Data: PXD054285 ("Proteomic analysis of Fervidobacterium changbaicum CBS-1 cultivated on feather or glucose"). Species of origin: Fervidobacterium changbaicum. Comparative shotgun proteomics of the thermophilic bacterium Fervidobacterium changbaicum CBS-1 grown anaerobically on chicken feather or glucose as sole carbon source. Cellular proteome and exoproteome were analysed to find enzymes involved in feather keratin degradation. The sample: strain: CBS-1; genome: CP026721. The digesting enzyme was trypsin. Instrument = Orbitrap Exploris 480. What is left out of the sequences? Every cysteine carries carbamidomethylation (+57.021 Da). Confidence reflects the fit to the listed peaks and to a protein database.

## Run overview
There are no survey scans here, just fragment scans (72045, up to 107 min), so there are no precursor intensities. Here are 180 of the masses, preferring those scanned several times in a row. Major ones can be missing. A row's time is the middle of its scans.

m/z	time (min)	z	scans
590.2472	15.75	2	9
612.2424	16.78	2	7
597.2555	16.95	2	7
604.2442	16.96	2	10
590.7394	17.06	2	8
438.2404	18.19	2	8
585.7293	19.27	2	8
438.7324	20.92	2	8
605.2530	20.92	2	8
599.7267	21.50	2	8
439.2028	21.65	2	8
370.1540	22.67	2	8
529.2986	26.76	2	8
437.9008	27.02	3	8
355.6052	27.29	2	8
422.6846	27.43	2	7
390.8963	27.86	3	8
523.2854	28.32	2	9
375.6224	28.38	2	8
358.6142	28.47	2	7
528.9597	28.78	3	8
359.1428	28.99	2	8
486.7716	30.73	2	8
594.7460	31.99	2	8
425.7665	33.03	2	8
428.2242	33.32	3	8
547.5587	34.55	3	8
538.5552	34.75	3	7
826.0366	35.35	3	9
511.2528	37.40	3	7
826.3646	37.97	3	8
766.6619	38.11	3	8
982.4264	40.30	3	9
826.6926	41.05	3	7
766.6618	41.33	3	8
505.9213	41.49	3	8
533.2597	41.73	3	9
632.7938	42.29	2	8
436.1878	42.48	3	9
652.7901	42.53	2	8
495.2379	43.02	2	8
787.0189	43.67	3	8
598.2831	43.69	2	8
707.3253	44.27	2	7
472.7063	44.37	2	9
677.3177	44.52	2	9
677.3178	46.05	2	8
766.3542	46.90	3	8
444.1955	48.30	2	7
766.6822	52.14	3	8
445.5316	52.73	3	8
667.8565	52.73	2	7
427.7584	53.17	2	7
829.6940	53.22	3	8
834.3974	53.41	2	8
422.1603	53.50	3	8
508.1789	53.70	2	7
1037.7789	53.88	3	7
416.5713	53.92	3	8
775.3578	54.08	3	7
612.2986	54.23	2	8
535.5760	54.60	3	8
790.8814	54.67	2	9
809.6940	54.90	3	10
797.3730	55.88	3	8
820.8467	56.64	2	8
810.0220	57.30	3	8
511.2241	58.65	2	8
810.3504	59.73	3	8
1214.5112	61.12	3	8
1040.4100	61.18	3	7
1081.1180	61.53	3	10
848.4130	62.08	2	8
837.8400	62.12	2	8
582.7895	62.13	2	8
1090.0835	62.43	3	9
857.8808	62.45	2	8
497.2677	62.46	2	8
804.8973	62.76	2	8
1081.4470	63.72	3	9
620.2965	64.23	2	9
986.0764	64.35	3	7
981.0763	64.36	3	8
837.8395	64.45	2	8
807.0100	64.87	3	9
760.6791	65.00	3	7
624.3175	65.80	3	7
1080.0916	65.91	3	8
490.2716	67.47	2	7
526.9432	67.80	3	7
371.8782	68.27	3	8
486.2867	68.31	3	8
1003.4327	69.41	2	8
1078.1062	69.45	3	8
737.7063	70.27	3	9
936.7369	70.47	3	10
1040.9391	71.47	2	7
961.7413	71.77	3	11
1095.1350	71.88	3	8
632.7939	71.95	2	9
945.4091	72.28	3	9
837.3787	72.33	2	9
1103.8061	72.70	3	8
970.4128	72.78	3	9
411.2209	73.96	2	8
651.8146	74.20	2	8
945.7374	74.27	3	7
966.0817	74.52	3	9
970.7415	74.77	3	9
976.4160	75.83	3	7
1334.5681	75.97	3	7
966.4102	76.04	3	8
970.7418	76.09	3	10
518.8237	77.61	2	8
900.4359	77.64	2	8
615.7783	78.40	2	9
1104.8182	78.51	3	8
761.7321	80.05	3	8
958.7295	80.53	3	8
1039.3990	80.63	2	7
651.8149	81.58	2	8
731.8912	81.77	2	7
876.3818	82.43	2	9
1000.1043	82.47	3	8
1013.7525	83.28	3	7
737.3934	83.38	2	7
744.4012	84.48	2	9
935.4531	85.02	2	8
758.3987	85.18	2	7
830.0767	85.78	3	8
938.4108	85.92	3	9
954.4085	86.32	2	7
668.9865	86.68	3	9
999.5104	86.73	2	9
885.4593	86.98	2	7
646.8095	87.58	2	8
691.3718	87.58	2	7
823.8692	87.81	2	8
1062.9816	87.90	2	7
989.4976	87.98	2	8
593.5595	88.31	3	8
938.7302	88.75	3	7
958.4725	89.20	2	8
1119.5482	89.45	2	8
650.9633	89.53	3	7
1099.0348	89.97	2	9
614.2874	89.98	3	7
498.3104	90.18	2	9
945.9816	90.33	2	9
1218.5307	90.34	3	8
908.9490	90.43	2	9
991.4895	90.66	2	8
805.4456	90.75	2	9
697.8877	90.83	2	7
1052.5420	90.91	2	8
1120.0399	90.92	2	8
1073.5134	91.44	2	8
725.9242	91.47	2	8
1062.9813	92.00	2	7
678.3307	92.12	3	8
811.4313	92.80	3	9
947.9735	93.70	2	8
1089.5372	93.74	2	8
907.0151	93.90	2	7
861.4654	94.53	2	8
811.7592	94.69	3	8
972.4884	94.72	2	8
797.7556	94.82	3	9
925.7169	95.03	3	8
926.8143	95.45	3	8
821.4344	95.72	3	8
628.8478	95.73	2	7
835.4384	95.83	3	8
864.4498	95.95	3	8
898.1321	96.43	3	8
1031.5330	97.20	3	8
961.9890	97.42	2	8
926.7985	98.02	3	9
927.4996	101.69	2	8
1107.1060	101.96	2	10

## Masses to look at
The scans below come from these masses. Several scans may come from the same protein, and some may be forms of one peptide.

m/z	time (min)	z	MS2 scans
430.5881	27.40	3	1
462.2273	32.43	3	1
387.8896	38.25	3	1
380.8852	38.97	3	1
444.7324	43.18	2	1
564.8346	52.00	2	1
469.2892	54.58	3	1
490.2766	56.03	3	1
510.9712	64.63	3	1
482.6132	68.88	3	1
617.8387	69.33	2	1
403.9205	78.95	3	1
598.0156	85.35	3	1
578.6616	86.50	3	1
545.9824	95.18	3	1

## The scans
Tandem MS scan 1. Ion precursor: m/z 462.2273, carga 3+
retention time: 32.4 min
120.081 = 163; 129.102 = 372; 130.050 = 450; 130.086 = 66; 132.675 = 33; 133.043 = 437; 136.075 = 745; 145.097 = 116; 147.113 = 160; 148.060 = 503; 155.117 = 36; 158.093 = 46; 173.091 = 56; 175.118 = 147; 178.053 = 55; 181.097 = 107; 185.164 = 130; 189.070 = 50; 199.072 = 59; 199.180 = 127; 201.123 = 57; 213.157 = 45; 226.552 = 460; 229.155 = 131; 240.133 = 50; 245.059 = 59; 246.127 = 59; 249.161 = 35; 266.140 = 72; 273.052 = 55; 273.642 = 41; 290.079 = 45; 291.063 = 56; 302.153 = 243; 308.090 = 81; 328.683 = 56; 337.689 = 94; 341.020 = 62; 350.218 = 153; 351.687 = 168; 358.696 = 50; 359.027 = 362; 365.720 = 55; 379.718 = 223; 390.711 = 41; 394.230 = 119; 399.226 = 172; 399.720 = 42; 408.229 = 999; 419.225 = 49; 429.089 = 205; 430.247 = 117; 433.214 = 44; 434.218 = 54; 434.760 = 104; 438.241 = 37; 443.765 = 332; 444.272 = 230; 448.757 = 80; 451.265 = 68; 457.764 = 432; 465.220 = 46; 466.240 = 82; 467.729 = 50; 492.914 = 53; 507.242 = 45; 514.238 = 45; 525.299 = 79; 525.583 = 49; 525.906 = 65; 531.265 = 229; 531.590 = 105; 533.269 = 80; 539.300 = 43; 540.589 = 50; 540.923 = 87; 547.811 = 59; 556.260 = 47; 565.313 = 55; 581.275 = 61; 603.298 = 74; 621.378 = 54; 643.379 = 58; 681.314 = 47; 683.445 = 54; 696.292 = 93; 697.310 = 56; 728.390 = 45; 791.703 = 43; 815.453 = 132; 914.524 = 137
Plausible peptides:
#1 VLHTIGHGVYCE: 99%
Fragment annotation:
m/z 148.060: y1+
m/z 308.090: y2+
m/z 213.157: b2+
m/z 350.218: b3+
m/z 451.265: b4+
m/z 621.378: b6+
m/z 379.718: b7++
m/z 815.453: b8+
m/z 408.229: b8++
m/z 914.524: b9+
m/z 457.764: b9++
m/z 539.300: b10++
m/z 130.050: y1-H2O+
m/z 290.079: y2-H2O+
m/z 399.226: b8-H2O++
m/z 448.757: b9-H2O++
m/z 185.164: a2+
m/z 133.043: imm. C(cam)
m/z 136.075: imm. Y

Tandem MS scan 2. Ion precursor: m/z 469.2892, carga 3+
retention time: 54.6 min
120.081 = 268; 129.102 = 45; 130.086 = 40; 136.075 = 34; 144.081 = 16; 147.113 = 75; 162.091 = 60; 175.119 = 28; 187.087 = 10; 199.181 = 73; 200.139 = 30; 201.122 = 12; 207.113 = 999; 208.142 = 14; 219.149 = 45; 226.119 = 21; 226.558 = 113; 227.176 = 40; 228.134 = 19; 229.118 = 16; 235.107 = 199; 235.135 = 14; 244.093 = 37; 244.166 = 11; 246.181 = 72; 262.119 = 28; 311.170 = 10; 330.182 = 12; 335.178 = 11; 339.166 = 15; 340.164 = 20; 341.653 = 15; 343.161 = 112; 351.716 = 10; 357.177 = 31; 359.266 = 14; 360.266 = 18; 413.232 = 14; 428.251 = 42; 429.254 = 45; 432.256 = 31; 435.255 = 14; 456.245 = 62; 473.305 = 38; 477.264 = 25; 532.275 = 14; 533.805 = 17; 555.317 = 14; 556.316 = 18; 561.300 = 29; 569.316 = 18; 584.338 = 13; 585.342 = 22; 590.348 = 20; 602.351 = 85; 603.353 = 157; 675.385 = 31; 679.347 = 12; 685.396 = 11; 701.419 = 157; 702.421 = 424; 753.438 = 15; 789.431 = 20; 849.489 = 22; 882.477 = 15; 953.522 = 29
Plausible peptides:
#1 LIILAEALHEKR: 90%
Fragment annotation:
m/z 175.119: y1+
m/z 432.256: y3+
m/z 569.316: y4+
m/z 753.438: y6+
m/z 882.477: y7+
m/z 953.522: y8+
m/z 477.264: y8++
m/z 533.805: y9++
m/z 590.348: y10++
m/z 227.176: b2+
m/z 199.181: a2+

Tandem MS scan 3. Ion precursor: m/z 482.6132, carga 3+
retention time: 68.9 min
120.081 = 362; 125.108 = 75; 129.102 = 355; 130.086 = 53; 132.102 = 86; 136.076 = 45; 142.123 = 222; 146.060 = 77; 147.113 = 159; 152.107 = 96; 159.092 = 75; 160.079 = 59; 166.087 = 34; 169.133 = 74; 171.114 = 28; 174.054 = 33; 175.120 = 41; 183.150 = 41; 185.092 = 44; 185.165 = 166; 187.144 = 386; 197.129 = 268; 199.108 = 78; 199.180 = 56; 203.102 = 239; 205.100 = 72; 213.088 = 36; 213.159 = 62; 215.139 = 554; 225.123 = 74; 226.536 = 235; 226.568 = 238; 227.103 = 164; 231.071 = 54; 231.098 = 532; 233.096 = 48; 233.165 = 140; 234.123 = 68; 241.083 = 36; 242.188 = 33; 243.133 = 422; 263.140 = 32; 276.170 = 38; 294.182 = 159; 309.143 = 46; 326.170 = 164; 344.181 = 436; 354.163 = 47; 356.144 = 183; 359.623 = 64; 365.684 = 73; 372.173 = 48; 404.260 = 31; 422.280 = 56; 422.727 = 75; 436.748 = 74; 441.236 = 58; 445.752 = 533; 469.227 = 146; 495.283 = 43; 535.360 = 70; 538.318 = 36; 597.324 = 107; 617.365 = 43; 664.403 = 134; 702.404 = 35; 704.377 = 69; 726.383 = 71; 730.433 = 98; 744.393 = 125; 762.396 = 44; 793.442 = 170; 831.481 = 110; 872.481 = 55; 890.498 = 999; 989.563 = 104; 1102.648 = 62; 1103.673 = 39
Plausible peptides:
#1 LTELVPEELKFK: 99%
Fragment annotation:
m/z 147.113: y1+
m/z 294.182: y2+
m/z 422.280: y3+
m/z 535.360: y4+
m/z 664.403: y5+
m/z 793.442: y6+
m/z 890.498: y7+
m/z 445.752: y7++
m/z 989.563: y8+
m/z 495.283: y8++
m/z 1102.648: y9+
m/z 215.139: b2+
m/z 344.181: b3+
m/z 129.102: y1-H2O+
m/z 130.086: y1-NH3+
m/z 276.170: y2-H2O+
m/z 872.481: y7-H2O+
m/z 436.748: y7-H2O++
m/z 197.129: b2-H2O+
m/z 326.170: b3-H2O+
m/z 538.318: b5-H2O+
m/z 187.144: a2+
m/z 185.165: int. LV-CO
m/z 199.108: int. PE-CO
m/z 203.102: int. TE-CO
m/z 213.088: int. TE-H2O
m/z 213.159: int. LV
m/z 225.123: int. EL-H2O
m/z 227.103: int. PE
m/z 231.098: int. TE
m/z 242.188: int. LK
m/z 243.133: int. EL
m/z 356.144: int. PEE
m/z 469.227: int. PEEL
m/z 597.324: int. PEELK
m/z 744.393: int. PEELKF
m/z 120.081: imm. F

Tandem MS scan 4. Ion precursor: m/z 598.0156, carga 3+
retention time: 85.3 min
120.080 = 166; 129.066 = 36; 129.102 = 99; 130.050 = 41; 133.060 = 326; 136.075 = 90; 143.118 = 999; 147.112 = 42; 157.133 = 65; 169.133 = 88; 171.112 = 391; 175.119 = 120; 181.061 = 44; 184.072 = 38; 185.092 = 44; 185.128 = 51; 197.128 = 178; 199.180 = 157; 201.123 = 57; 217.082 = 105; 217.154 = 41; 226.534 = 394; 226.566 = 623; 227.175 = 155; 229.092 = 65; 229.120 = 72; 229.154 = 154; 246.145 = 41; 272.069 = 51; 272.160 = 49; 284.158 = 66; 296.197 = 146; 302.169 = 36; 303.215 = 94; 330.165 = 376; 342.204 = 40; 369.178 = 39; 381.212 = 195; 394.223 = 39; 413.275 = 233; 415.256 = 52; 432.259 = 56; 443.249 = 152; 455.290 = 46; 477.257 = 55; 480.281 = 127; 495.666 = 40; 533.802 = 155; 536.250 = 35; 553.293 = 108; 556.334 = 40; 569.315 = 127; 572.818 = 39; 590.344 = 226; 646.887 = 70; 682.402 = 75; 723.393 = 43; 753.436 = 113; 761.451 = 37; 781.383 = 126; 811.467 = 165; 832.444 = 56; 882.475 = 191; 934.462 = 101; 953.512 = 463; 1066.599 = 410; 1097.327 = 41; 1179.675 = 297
Relative to scan 2, the neutral mass is about 386.18 Da heavier. The peaks in common include that scan's y3+, y4+, y6+, y7+, y8+, y8++, y9++ and y10++.
Plausible peptides:
#1 AVTDLIILAEALHEKR: 99%
Fragment annotation:
m/z 175.119: y1+
m/z 303.215: y2+
m/z 432.259: y3+
m/z 569.315: y4+
m/z 682.402: y5+
m/z 753.436: y6+
m/z 882.475: y7+
m/z 953.512: y8+
m/z 477.257: y8++
m/z 1066.599: y9+
m/z 533.802: y9++
m/z 1179.675: y10+
m/z 590.344: y10++
m/z 646.887: y11++
m/z 811.467: y14++
m/z 171.112: b2+
m/z 272.160: b3+
m/z 369.178: b4-H2O+
m/z 143.118: a2+
m/z 157.133: int. LA-CO
m/z 185.128: int. LA
m/z 199.180: int. LI-CO
m/z 201.123: int. VT
m/z 217.082: int. TD
m/z 227.175: int. LI
m/z 229.120: int. DL
m/z 330.165: int. TDL
m/z 342.204: int. DLI
m/z 443.249: int. TDLI

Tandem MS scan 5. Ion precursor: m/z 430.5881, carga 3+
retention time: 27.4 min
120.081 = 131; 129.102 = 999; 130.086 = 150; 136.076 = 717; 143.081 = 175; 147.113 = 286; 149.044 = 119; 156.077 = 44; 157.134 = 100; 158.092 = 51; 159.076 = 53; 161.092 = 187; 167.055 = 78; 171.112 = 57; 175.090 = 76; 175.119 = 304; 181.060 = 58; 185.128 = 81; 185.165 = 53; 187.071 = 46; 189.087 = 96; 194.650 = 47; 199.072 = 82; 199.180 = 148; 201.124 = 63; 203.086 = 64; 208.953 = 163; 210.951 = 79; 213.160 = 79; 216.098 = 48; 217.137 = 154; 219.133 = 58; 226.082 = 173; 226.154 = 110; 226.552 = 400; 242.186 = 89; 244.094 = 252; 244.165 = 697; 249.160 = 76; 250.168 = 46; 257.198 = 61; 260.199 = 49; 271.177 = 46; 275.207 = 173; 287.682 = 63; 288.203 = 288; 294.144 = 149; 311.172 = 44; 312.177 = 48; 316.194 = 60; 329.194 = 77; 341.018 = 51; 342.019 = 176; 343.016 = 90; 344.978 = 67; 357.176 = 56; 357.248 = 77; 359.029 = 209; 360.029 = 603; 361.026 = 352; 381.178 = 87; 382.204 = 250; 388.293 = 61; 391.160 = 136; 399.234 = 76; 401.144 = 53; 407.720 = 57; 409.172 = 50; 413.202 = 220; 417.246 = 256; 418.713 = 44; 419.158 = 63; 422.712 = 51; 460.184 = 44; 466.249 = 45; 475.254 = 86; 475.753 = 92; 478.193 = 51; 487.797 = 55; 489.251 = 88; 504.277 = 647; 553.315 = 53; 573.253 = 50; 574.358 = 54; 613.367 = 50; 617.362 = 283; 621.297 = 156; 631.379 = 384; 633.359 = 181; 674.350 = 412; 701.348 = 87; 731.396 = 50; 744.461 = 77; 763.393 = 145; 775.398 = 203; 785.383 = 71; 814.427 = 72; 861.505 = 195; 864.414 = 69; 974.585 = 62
Plausible peptides:
#1 IAMISEEIKKK: 65%
Fragment annotation:
m/z 147.113: y1+
m/z 275.207: y2+
m/z 861.505: y7+
m/z 974.585: y8+
m/z 487.797: y8++
m/z 553.315: y9++
m/z 185.128: b2+
m/z 129.102: y1-H2O+
m/z 130.086: y1-NH3+
m/z 257.198: y2-H2O+
m/z 157.134: a2+

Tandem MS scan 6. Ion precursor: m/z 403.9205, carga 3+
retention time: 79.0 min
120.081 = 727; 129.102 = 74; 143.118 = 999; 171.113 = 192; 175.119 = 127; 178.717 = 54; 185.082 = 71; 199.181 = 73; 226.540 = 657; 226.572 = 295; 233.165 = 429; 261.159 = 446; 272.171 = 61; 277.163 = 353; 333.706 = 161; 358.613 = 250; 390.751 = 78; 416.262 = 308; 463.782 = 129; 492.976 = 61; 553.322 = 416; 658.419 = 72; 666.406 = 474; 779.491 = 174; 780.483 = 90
Plausible peptides:
#1 GLLFILHAAVR: 99%
Fragment annotation:
m/z 175.119: y1+
m/z 416.262: y4+
m/z 553.322: y5+
m/z 277.163: y5++
m/z 666.406: y6+
m/z 333.706: y6++
m/z 779.491: y7+
m/z 463.782: y8++
m/z 171.113: b2+
m/z 143.118: a2+
m/z 233.165: int. LF-CO
m/z 261.159: int. LF
m/z 120.081: imm. F

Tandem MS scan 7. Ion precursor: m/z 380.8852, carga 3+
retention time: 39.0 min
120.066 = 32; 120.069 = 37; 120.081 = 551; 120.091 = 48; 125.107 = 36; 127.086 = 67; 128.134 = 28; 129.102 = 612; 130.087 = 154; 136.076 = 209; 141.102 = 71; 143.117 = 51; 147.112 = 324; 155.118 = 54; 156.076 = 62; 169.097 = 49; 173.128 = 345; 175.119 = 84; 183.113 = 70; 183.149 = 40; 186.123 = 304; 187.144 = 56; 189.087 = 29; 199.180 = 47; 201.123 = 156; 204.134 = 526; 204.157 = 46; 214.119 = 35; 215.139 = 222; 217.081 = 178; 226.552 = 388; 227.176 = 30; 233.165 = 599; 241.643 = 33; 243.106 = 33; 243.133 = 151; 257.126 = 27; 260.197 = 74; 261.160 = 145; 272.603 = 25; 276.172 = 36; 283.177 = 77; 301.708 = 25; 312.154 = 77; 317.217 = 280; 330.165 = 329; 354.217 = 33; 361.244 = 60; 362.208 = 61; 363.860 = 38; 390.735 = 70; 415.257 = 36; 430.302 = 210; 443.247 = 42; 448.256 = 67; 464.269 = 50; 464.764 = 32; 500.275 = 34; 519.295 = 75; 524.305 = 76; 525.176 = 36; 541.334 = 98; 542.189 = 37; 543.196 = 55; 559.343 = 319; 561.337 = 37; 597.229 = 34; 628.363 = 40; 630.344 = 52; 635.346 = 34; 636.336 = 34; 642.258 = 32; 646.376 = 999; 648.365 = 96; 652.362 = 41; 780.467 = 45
Plausible peptides:
#1 NVFKQYTLK: 99%
Fragment annotation:
m/z 147.112: y1+
m/z 260.197: y2+
m/z 361.244: y3+
m/z 524.305: y4+
m/z 652.362: y5+
m/z 780.467: y6+
m/z 390.735: y6++
m/z 464.269: y7++
m/z 214.119: b2+
m/z 129.102: y1-H2O+
m/z 130.087: y1-NH3+
m/z 635.346: y5-NH3+
m/z 186.123: a2+
m/z 120.081: imm. F
m/z 136.076: imm. Y

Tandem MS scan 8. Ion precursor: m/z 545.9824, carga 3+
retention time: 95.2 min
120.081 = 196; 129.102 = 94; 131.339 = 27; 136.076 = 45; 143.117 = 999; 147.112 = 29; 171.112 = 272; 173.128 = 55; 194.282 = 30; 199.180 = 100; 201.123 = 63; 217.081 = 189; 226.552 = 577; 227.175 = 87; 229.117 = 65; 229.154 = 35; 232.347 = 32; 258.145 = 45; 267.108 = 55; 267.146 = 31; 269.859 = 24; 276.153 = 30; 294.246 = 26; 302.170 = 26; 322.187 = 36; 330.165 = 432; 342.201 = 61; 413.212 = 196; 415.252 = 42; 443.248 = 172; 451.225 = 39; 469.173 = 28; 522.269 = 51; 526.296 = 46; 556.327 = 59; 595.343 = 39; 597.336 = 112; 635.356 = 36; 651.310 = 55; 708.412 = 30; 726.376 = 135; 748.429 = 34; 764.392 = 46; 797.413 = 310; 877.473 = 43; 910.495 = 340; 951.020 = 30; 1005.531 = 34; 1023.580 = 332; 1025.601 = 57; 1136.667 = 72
Against scan 4, the neutral mass is about 156.10 Da lighter. The peaks in common include that scan's b2+. Shifted by that mass: that scan's y2+ to 147.112 (y1+ here), y3+ to 276.153 (y2+ here), y4+ to 413.212 (y3+ here), y5+ to 526.296 (y4+ here), y6+ to 597.336 (y5+ here).
Plausible peptides:
#1 AVTDLIILAEALHEK: 99%
Fragment annotation:
m/z 147.112: y1+
m/z 276.153: y2+
m/z 413.212: y3+
m/z 526.296: y4+
m/z 597.336: y5+
m/z 726.376: y6+
m/z 797.413: y7+
m/z 910.495: y8+
m/z 1023.580: y9+
m/z 1136.667: y10+
m/z 171.112: b2+
m/z 129.102: y1-H2O+
m/z 258.145: y2-H2O+
m/z 595.343: b6-H2O+
m/z 143.117: a2+
m/z 173.128: int. VT-CO
m/z 199.180: int. LI-CO
m/z 201.123: int. VT
m/z 217.081: int. TD
m/z 227.175: int. LI
m/z 229.117: int. DL
m/z 267.108: int. HE
m/z 322.187: int. ALH
m/z 330.165: int. TDL
m/z 342.201: int. DLI
m/z 443.248: int. TDLI
m/z 451.225: int. EALH

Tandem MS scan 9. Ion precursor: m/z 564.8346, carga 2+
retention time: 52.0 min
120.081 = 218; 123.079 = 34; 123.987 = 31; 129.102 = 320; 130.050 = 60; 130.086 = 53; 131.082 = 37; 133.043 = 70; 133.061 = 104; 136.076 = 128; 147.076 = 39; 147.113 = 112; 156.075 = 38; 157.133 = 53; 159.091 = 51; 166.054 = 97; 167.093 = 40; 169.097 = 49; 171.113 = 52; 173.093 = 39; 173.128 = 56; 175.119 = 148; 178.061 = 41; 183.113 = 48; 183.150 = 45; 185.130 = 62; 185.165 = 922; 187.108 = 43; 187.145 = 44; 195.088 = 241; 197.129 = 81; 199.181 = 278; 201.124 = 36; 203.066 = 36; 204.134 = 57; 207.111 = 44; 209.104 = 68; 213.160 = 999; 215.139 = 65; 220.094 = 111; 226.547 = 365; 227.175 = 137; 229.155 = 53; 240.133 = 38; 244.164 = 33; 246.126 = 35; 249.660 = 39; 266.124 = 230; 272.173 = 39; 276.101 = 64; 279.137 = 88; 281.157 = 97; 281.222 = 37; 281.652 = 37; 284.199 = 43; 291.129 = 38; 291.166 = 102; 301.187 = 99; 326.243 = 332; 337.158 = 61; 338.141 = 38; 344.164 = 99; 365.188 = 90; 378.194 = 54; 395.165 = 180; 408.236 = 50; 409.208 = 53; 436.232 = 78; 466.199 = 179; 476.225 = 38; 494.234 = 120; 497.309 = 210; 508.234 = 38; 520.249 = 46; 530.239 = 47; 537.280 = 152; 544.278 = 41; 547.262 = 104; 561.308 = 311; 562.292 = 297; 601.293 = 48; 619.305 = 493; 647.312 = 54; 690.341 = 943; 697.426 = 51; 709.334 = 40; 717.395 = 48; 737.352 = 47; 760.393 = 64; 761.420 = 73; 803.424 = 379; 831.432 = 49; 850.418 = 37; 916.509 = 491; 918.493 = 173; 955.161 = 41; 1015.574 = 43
Plausible peptides:
#1 LVLIAGPSSSGK: 99%
Fragment annotation:
m/z 147.113: y1+
m/z 204.134: y2+
m/z 291.166: y3+
m/z 378.194: y4+
m/z 619.305: y7+
m/z 690.341: y8+
m/z 803.424: y9+
m/z 916.509: y10+
m/z 1015.574: y11+
m/z 213.160: b2+
m/z 326.243: b3+
m/z 129.102: y1-H2O+
m/z 130.086: y1-NH3+
m/z 187.108: y2-NH3+
m/z 601.293: y7-H2O+
m/z 337.158: y8-NH3++
m/z 185.165: a2+
m/z 199.181: int. LI-CO
m/z 227.175: int. LI

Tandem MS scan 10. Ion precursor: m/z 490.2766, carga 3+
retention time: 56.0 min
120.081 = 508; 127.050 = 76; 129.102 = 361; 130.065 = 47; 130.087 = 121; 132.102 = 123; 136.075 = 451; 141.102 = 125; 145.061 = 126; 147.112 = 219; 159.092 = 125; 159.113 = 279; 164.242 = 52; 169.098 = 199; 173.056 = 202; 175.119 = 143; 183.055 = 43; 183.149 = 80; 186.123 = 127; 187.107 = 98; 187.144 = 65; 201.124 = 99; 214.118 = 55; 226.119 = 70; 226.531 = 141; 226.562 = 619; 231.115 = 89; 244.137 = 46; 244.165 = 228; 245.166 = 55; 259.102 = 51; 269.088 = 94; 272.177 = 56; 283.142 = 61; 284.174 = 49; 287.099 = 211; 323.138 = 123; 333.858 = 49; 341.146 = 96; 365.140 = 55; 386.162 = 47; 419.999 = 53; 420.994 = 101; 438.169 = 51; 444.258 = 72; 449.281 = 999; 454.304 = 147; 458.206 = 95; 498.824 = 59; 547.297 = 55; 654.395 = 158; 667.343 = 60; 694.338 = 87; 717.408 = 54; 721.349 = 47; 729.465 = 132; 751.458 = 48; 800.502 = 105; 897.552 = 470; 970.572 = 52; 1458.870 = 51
Plausible peptides:
#1 DGNVSVPAFKPLPK: 99%
Fragment annotation:
m/z 147.112: y1+
m/z 244.165: y2+
m/z 454.304: y4+
m/z 729.465: y6+
m/z 800.502: y7+
m/z 897.552: y8+
m/z 449.281: y8++
m/z 173.056: b2+
m/z 287.099: b3+
m/z 129.102: y1-H2O+
m/z 130.087: y1-NH3+
m/z 269.088: b3-H2O+
m/z 145.061: a2+
m/z 259.102: a3+
m/z 141.102: int. PA-CO
m/z 159.113: int. VS-CO
m/z 169.098: int. PA
m/z 186.123: int. NV-CO
m/z 187.107: int. VS
m/z 214.118: int. NV
m/z 444.258: int. PAFK
m/z 654.395: int. PAFKPL
m/z 120.081: imm. F

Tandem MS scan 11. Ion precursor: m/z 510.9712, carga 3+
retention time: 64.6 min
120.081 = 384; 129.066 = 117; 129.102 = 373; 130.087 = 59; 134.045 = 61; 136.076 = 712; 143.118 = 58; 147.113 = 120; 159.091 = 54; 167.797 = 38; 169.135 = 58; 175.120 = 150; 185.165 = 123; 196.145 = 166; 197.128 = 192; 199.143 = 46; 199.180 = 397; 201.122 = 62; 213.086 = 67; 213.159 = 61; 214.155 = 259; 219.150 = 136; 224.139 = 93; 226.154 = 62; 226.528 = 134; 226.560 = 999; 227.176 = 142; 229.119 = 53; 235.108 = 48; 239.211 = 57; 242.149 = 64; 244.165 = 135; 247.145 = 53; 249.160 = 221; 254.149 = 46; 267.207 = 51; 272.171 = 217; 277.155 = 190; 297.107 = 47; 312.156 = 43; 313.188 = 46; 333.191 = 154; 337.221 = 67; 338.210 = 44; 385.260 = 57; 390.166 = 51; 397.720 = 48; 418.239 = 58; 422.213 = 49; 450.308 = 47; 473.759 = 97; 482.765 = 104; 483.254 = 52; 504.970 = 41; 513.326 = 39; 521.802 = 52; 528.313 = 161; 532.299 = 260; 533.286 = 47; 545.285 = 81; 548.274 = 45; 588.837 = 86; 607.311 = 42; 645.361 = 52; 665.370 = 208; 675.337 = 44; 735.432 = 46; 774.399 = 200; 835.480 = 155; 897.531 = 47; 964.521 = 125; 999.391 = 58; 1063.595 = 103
Plausible peptides:
#1 QIIIVEGIHGLNPK: 99%
Fragment annotation:
m/z 147.113: y1+
m/z 244.165: y2+
m/z 528.313: y5+
m/z 665.370: y6+
m/z 333.191: y6++
m/z 835.480: y8+
m/z 418.239: y8++
m/z 964.521: y9+
m/z 482.765: y9++
m/z 1063.595: y10+
m/z 532.299: y10++
m/z 588.837: y11++
m/z 242.149: b2+
m/z 129.102: y1-H2O+
m/z 130.087: y1-NH3+
m/z 226.154: y2-H2O+
m/z 473.759: y9-H2O++
m/z 224.139: b2-H2O+
m/z 337.221: b3-H2O+
m/z 338.210: b3-NH3+
m/z 450.308: b4-H2O+
m/z 735.432: b7-H2O+
m/z 521.802: b10-H2O++
m/z 214.155: a2+
m/z 504.970: parent-H2O+++
m/z 422.213: int. HGLN

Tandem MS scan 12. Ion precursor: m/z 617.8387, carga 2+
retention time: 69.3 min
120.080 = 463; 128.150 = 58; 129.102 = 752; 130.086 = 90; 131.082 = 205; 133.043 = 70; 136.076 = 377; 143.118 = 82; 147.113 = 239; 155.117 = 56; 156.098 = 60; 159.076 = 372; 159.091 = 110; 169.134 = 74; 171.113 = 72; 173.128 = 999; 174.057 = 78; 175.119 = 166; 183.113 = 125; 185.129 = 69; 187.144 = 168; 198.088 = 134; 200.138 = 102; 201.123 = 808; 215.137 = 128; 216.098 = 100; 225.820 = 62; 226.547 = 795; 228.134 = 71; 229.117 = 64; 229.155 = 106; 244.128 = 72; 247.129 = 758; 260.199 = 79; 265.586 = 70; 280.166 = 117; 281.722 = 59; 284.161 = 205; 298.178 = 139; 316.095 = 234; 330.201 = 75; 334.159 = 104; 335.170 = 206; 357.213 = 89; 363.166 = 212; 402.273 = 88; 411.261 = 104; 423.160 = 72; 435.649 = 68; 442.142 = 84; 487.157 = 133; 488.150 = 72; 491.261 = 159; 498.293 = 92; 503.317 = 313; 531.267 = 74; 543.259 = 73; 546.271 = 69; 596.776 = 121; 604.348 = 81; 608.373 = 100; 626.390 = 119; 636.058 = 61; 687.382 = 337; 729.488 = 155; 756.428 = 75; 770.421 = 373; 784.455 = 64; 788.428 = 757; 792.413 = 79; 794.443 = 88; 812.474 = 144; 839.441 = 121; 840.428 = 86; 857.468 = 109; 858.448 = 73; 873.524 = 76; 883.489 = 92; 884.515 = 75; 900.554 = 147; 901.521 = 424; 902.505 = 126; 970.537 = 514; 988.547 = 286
Plausible peptides:
#1 ASGFKPVTISLD: 99%
Fragment annotation:
m/z 247.129: y2+
m/z 334.159: y3+
m/z 159.076: b2+
m/z 216.098: b3+
m/z 363.166: b4+
m/z 491.261: b5+
m/z 687.382: b7+
m/z 788.428: b8+
m/z 901.521: b9+
m/z 988.547: b10+
m/z 229.117: y2-H2O+
m/z 198.088: b3-H2O+
m/z 770.421: b8-H2O+
m/z 970.537: b10-H2O+
m/z 131.082: a2+
m/z 335.170: a4+
m/z 873.524: a9+
m/z 280.166: int. PVT-H2O
m/z 298.178: int. PVT
m/z 411.261: int. PVTI
m/z 498.293: int. PVTIS
m/z 120.080: imm. F

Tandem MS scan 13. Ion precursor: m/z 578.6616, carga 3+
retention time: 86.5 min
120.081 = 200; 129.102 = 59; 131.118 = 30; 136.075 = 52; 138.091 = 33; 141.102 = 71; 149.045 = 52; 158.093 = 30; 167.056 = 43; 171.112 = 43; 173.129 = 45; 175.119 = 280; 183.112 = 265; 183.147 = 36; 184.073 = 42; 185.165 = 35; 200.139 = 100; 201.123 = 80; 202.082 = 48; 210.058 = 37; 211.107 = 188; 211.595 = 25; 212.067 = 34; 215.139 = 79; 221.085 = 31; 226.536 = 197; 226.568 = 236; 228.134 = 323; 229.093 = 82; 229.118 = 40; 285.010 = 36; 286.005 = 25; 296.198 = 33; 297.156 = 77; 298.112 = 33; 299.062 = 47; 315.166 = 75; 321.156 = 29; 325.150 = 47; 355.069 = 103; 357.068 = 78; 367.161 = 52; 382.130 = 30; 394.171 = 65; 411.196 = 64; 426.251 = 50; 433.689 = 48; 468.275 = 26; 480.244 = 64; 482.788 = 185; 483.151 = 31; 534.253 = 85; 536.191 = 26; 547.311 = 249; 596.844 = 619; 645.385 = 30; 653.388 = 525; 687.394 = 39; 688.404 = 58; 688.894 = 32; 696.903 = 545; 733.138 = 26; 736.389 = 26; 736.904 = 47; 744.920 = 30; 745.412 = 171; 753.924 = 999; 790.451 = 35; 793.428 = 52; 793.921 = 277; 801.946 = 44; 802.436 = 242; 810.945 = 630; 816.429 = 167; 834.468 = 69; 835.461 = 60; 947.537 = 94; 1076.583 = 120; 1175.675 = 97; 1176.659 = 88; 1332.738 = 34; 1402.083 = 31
Plausible peptides:
#1 LNNSIVELFRPIYR: 99%
Fragment annotation:
m/z 175.119: y1+
m/z 426.251: y6++
m/z 482.788: y7++
m/z 547.311: y8++
m/z 596.844: y9++
m/z 653.388: y10++
m/z 696.903: y11++
m/z 753.924: y12++
m/z 810.945: y13++
m/z 228.134: b2+
m/z 158.093: y1-NH3+
m/z 321.156: y2-NH3+
m/z 687.394: y5-NH3+
m/z 834.468: y6-NH3+
m/z 947.537: y7-NH3+
m/z 1076.583: y8-NH3+
m/z 744.920: y12-H2O++
m/z 745.412: y12-NH3++
m/z 801.946: y13-H2O++
m/z 802.436: y13-NH3++
m/z 211.107: b2-NH3+
m/z 325.150: b3-NH3+
m/z 411.196: b4-H2O+
m/z 200.139: a2+
m/z 173.129: int. SI-CO
m/z 183.112: int. SI-H2O
m/z 184.073: int. NS-H2O
m/z 201.123: int. SI
m/z 202.082: int. NS
m/z 229.093: int. NN
m/z 229.118: int. VE
m/z 297.156: int. NSI-H2O
m/z 315.166: int. NSI
m/z 120.081: imm. F
m/z 136.075: imm. Y

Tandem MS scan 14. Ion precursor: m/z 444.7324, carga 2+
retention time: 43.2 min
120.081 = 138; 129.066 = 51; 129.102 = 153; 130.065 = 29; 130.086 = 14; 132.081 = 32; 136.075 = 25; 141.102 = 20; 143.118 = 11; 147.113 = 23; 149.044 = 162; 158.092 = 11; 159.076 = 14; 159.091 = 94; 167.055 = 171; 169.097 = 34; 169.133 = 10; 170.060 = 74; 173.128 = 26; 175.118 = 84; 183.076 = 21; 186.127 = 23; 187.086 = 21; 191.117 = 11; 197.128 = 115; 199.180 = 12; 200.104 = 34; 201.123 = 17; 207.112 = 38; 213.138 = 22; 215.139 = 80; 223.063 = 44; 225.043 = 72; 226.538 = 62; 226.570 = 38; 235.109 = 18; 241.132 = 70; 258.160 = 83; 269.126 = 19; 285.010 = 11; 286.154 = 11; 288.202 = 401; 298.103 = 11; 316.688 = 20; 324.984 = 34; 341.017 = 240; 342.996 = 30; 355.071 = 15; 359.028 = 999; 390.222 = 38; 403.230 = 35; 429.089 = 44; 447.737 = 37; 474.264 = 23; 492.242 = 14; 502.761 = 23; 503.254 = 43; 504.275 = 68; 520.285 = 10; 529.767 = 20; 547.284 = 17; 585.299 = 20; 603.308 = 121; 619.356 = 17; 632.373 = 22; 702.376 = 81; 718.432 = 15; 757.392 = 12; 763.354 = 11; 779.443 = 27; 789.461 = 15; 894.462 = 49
Plausible peptides:
#1 WVEADIR: 99%
Fragment annotation:
m/z 175.118: y1+
m/z 288.202: y2+
m/z 403.230: y3+
m/z 474.264: y4+
m/z 603.308: y5+
m/z 702.376: y6+
m/z 286.154: b2+
m/z 158.092: y1-NH3+
m/z 585.299: y5-H2O+
m/z 258.160: a2+
m/z 159.091: imm. W

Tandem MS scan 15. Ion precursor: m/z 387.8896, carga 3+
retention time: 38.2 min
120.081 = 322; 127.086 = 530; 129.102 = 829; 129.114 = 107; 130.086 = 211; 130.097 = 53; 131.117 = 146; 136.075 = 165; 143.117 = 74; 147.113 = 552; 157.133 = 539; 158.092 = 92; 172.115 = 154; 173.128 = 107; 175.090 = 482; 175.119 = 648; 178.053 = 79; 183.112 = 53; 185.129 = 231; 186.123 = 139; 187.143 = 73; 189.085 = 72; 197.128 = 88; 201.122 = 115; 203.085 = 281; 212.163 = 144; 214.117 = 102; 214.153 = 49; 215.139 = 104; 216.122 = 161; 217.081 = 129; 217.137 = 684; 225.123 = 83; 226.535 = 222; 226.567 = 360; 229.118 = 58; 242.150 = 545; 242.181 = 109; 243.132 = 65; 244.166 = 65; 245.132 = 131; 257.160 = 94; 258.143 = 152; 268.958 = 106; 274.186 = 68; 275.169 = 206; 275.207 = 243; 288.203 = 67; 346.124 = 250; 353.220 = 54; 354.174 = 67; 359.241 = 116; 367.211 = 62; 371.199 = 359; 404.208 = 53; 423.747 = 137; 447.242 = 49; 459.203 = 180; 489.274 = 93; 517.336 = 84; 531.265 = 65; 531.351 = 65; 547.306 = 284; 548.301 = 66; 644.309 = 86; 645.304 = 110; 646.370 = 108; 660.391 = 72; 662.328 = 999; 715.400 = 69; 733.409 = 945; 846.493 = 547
Plausible peptides:
#1 IAMISEEIKK: 99%
Fragment annotation:
m/z 147.113: y1+
m/z 275.207: y2+
m/z 517.336: y4+
m/z 646.370: y5+
m/z 733.409: y6+
m/z 367.211: y6++
m/z 846.493: y7+
m/z 423.747: y7++
m/z 489.274: y8++
m/z 185.129: b2+
m/z 129.102: y1-H2O+
m/z 130.086: y1-NH3+
m/z 715.400: y6-H2O+
m/z 157.133: a2+
m/z 346.124: int. SEE

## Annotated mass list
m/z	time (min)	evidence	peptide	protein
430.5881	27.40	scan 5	IAMISEEIKKK (uncertain)	AAA family ATPase (A0ABX5QPW9), if the peptide is right
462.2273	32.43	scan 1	VLHTIGHGVYCE	AAA family ATPase (A0ABX5QPW9)
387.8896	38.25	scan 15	IAMISEEIKK	AAA family ATPase (A0ABX5QPW9)
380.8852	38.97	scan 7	NVFKQYTLK	AAA family ATPase (A0ABX5QPW9)
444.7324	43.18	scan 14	WVEADIR	AAA family ATPase (A0ABX5QPW9)
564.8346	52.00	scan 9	LVLIAGPSSSGK	AAA family ATPase (A0ABX5QPW9)
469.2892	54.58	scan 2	LIILAEALHEKR	AAA family ATPase (A0ABX5QPW9)
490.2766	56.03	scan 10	DGNVSVPAFKPLPK	AAA family ATPase (A0ABX5QPW9)
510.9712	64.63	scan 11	QIIIVEGIHGLNPK	AAA family ATPase (A0ABX5QPW9)
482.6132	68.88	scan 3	LTELVPEELKFK	AAA family ATPase (A0ABX5QPW9)
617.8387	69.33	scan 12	ASGFKPVTISLD	AAA family ATPase (A0ABX5QPW9)
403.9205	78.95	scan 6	GLLFILHAAVR	AAA family ATPase (A0ABX5QPW9)
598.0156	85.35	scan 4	AVTDLIILAEALHEKR	AAA family ATPase (A0ABX5QPW9)
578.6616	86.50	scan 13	LNNSIVELFRPIYR	AAA family ATPase (A0ABX5QPW9)
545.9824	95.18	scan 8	AVTDLIILAEALHEK	AAA family ATPase (A0ABX5QPW9)

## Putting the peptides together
- Scans 1, 2, 3, 4, 6, 7, 8, 9, 10, 11, 12, 13, 14 and 15: 14 peptides of AAA family ATPase (CBS1_00895, A0ABX5QPW9). These scans cover residues 41-54, 75-106, 131-137, 216-229, 262-287, 293-304, 317-328 and 396-421 of its 557 residues. Scan 5 may belong here too.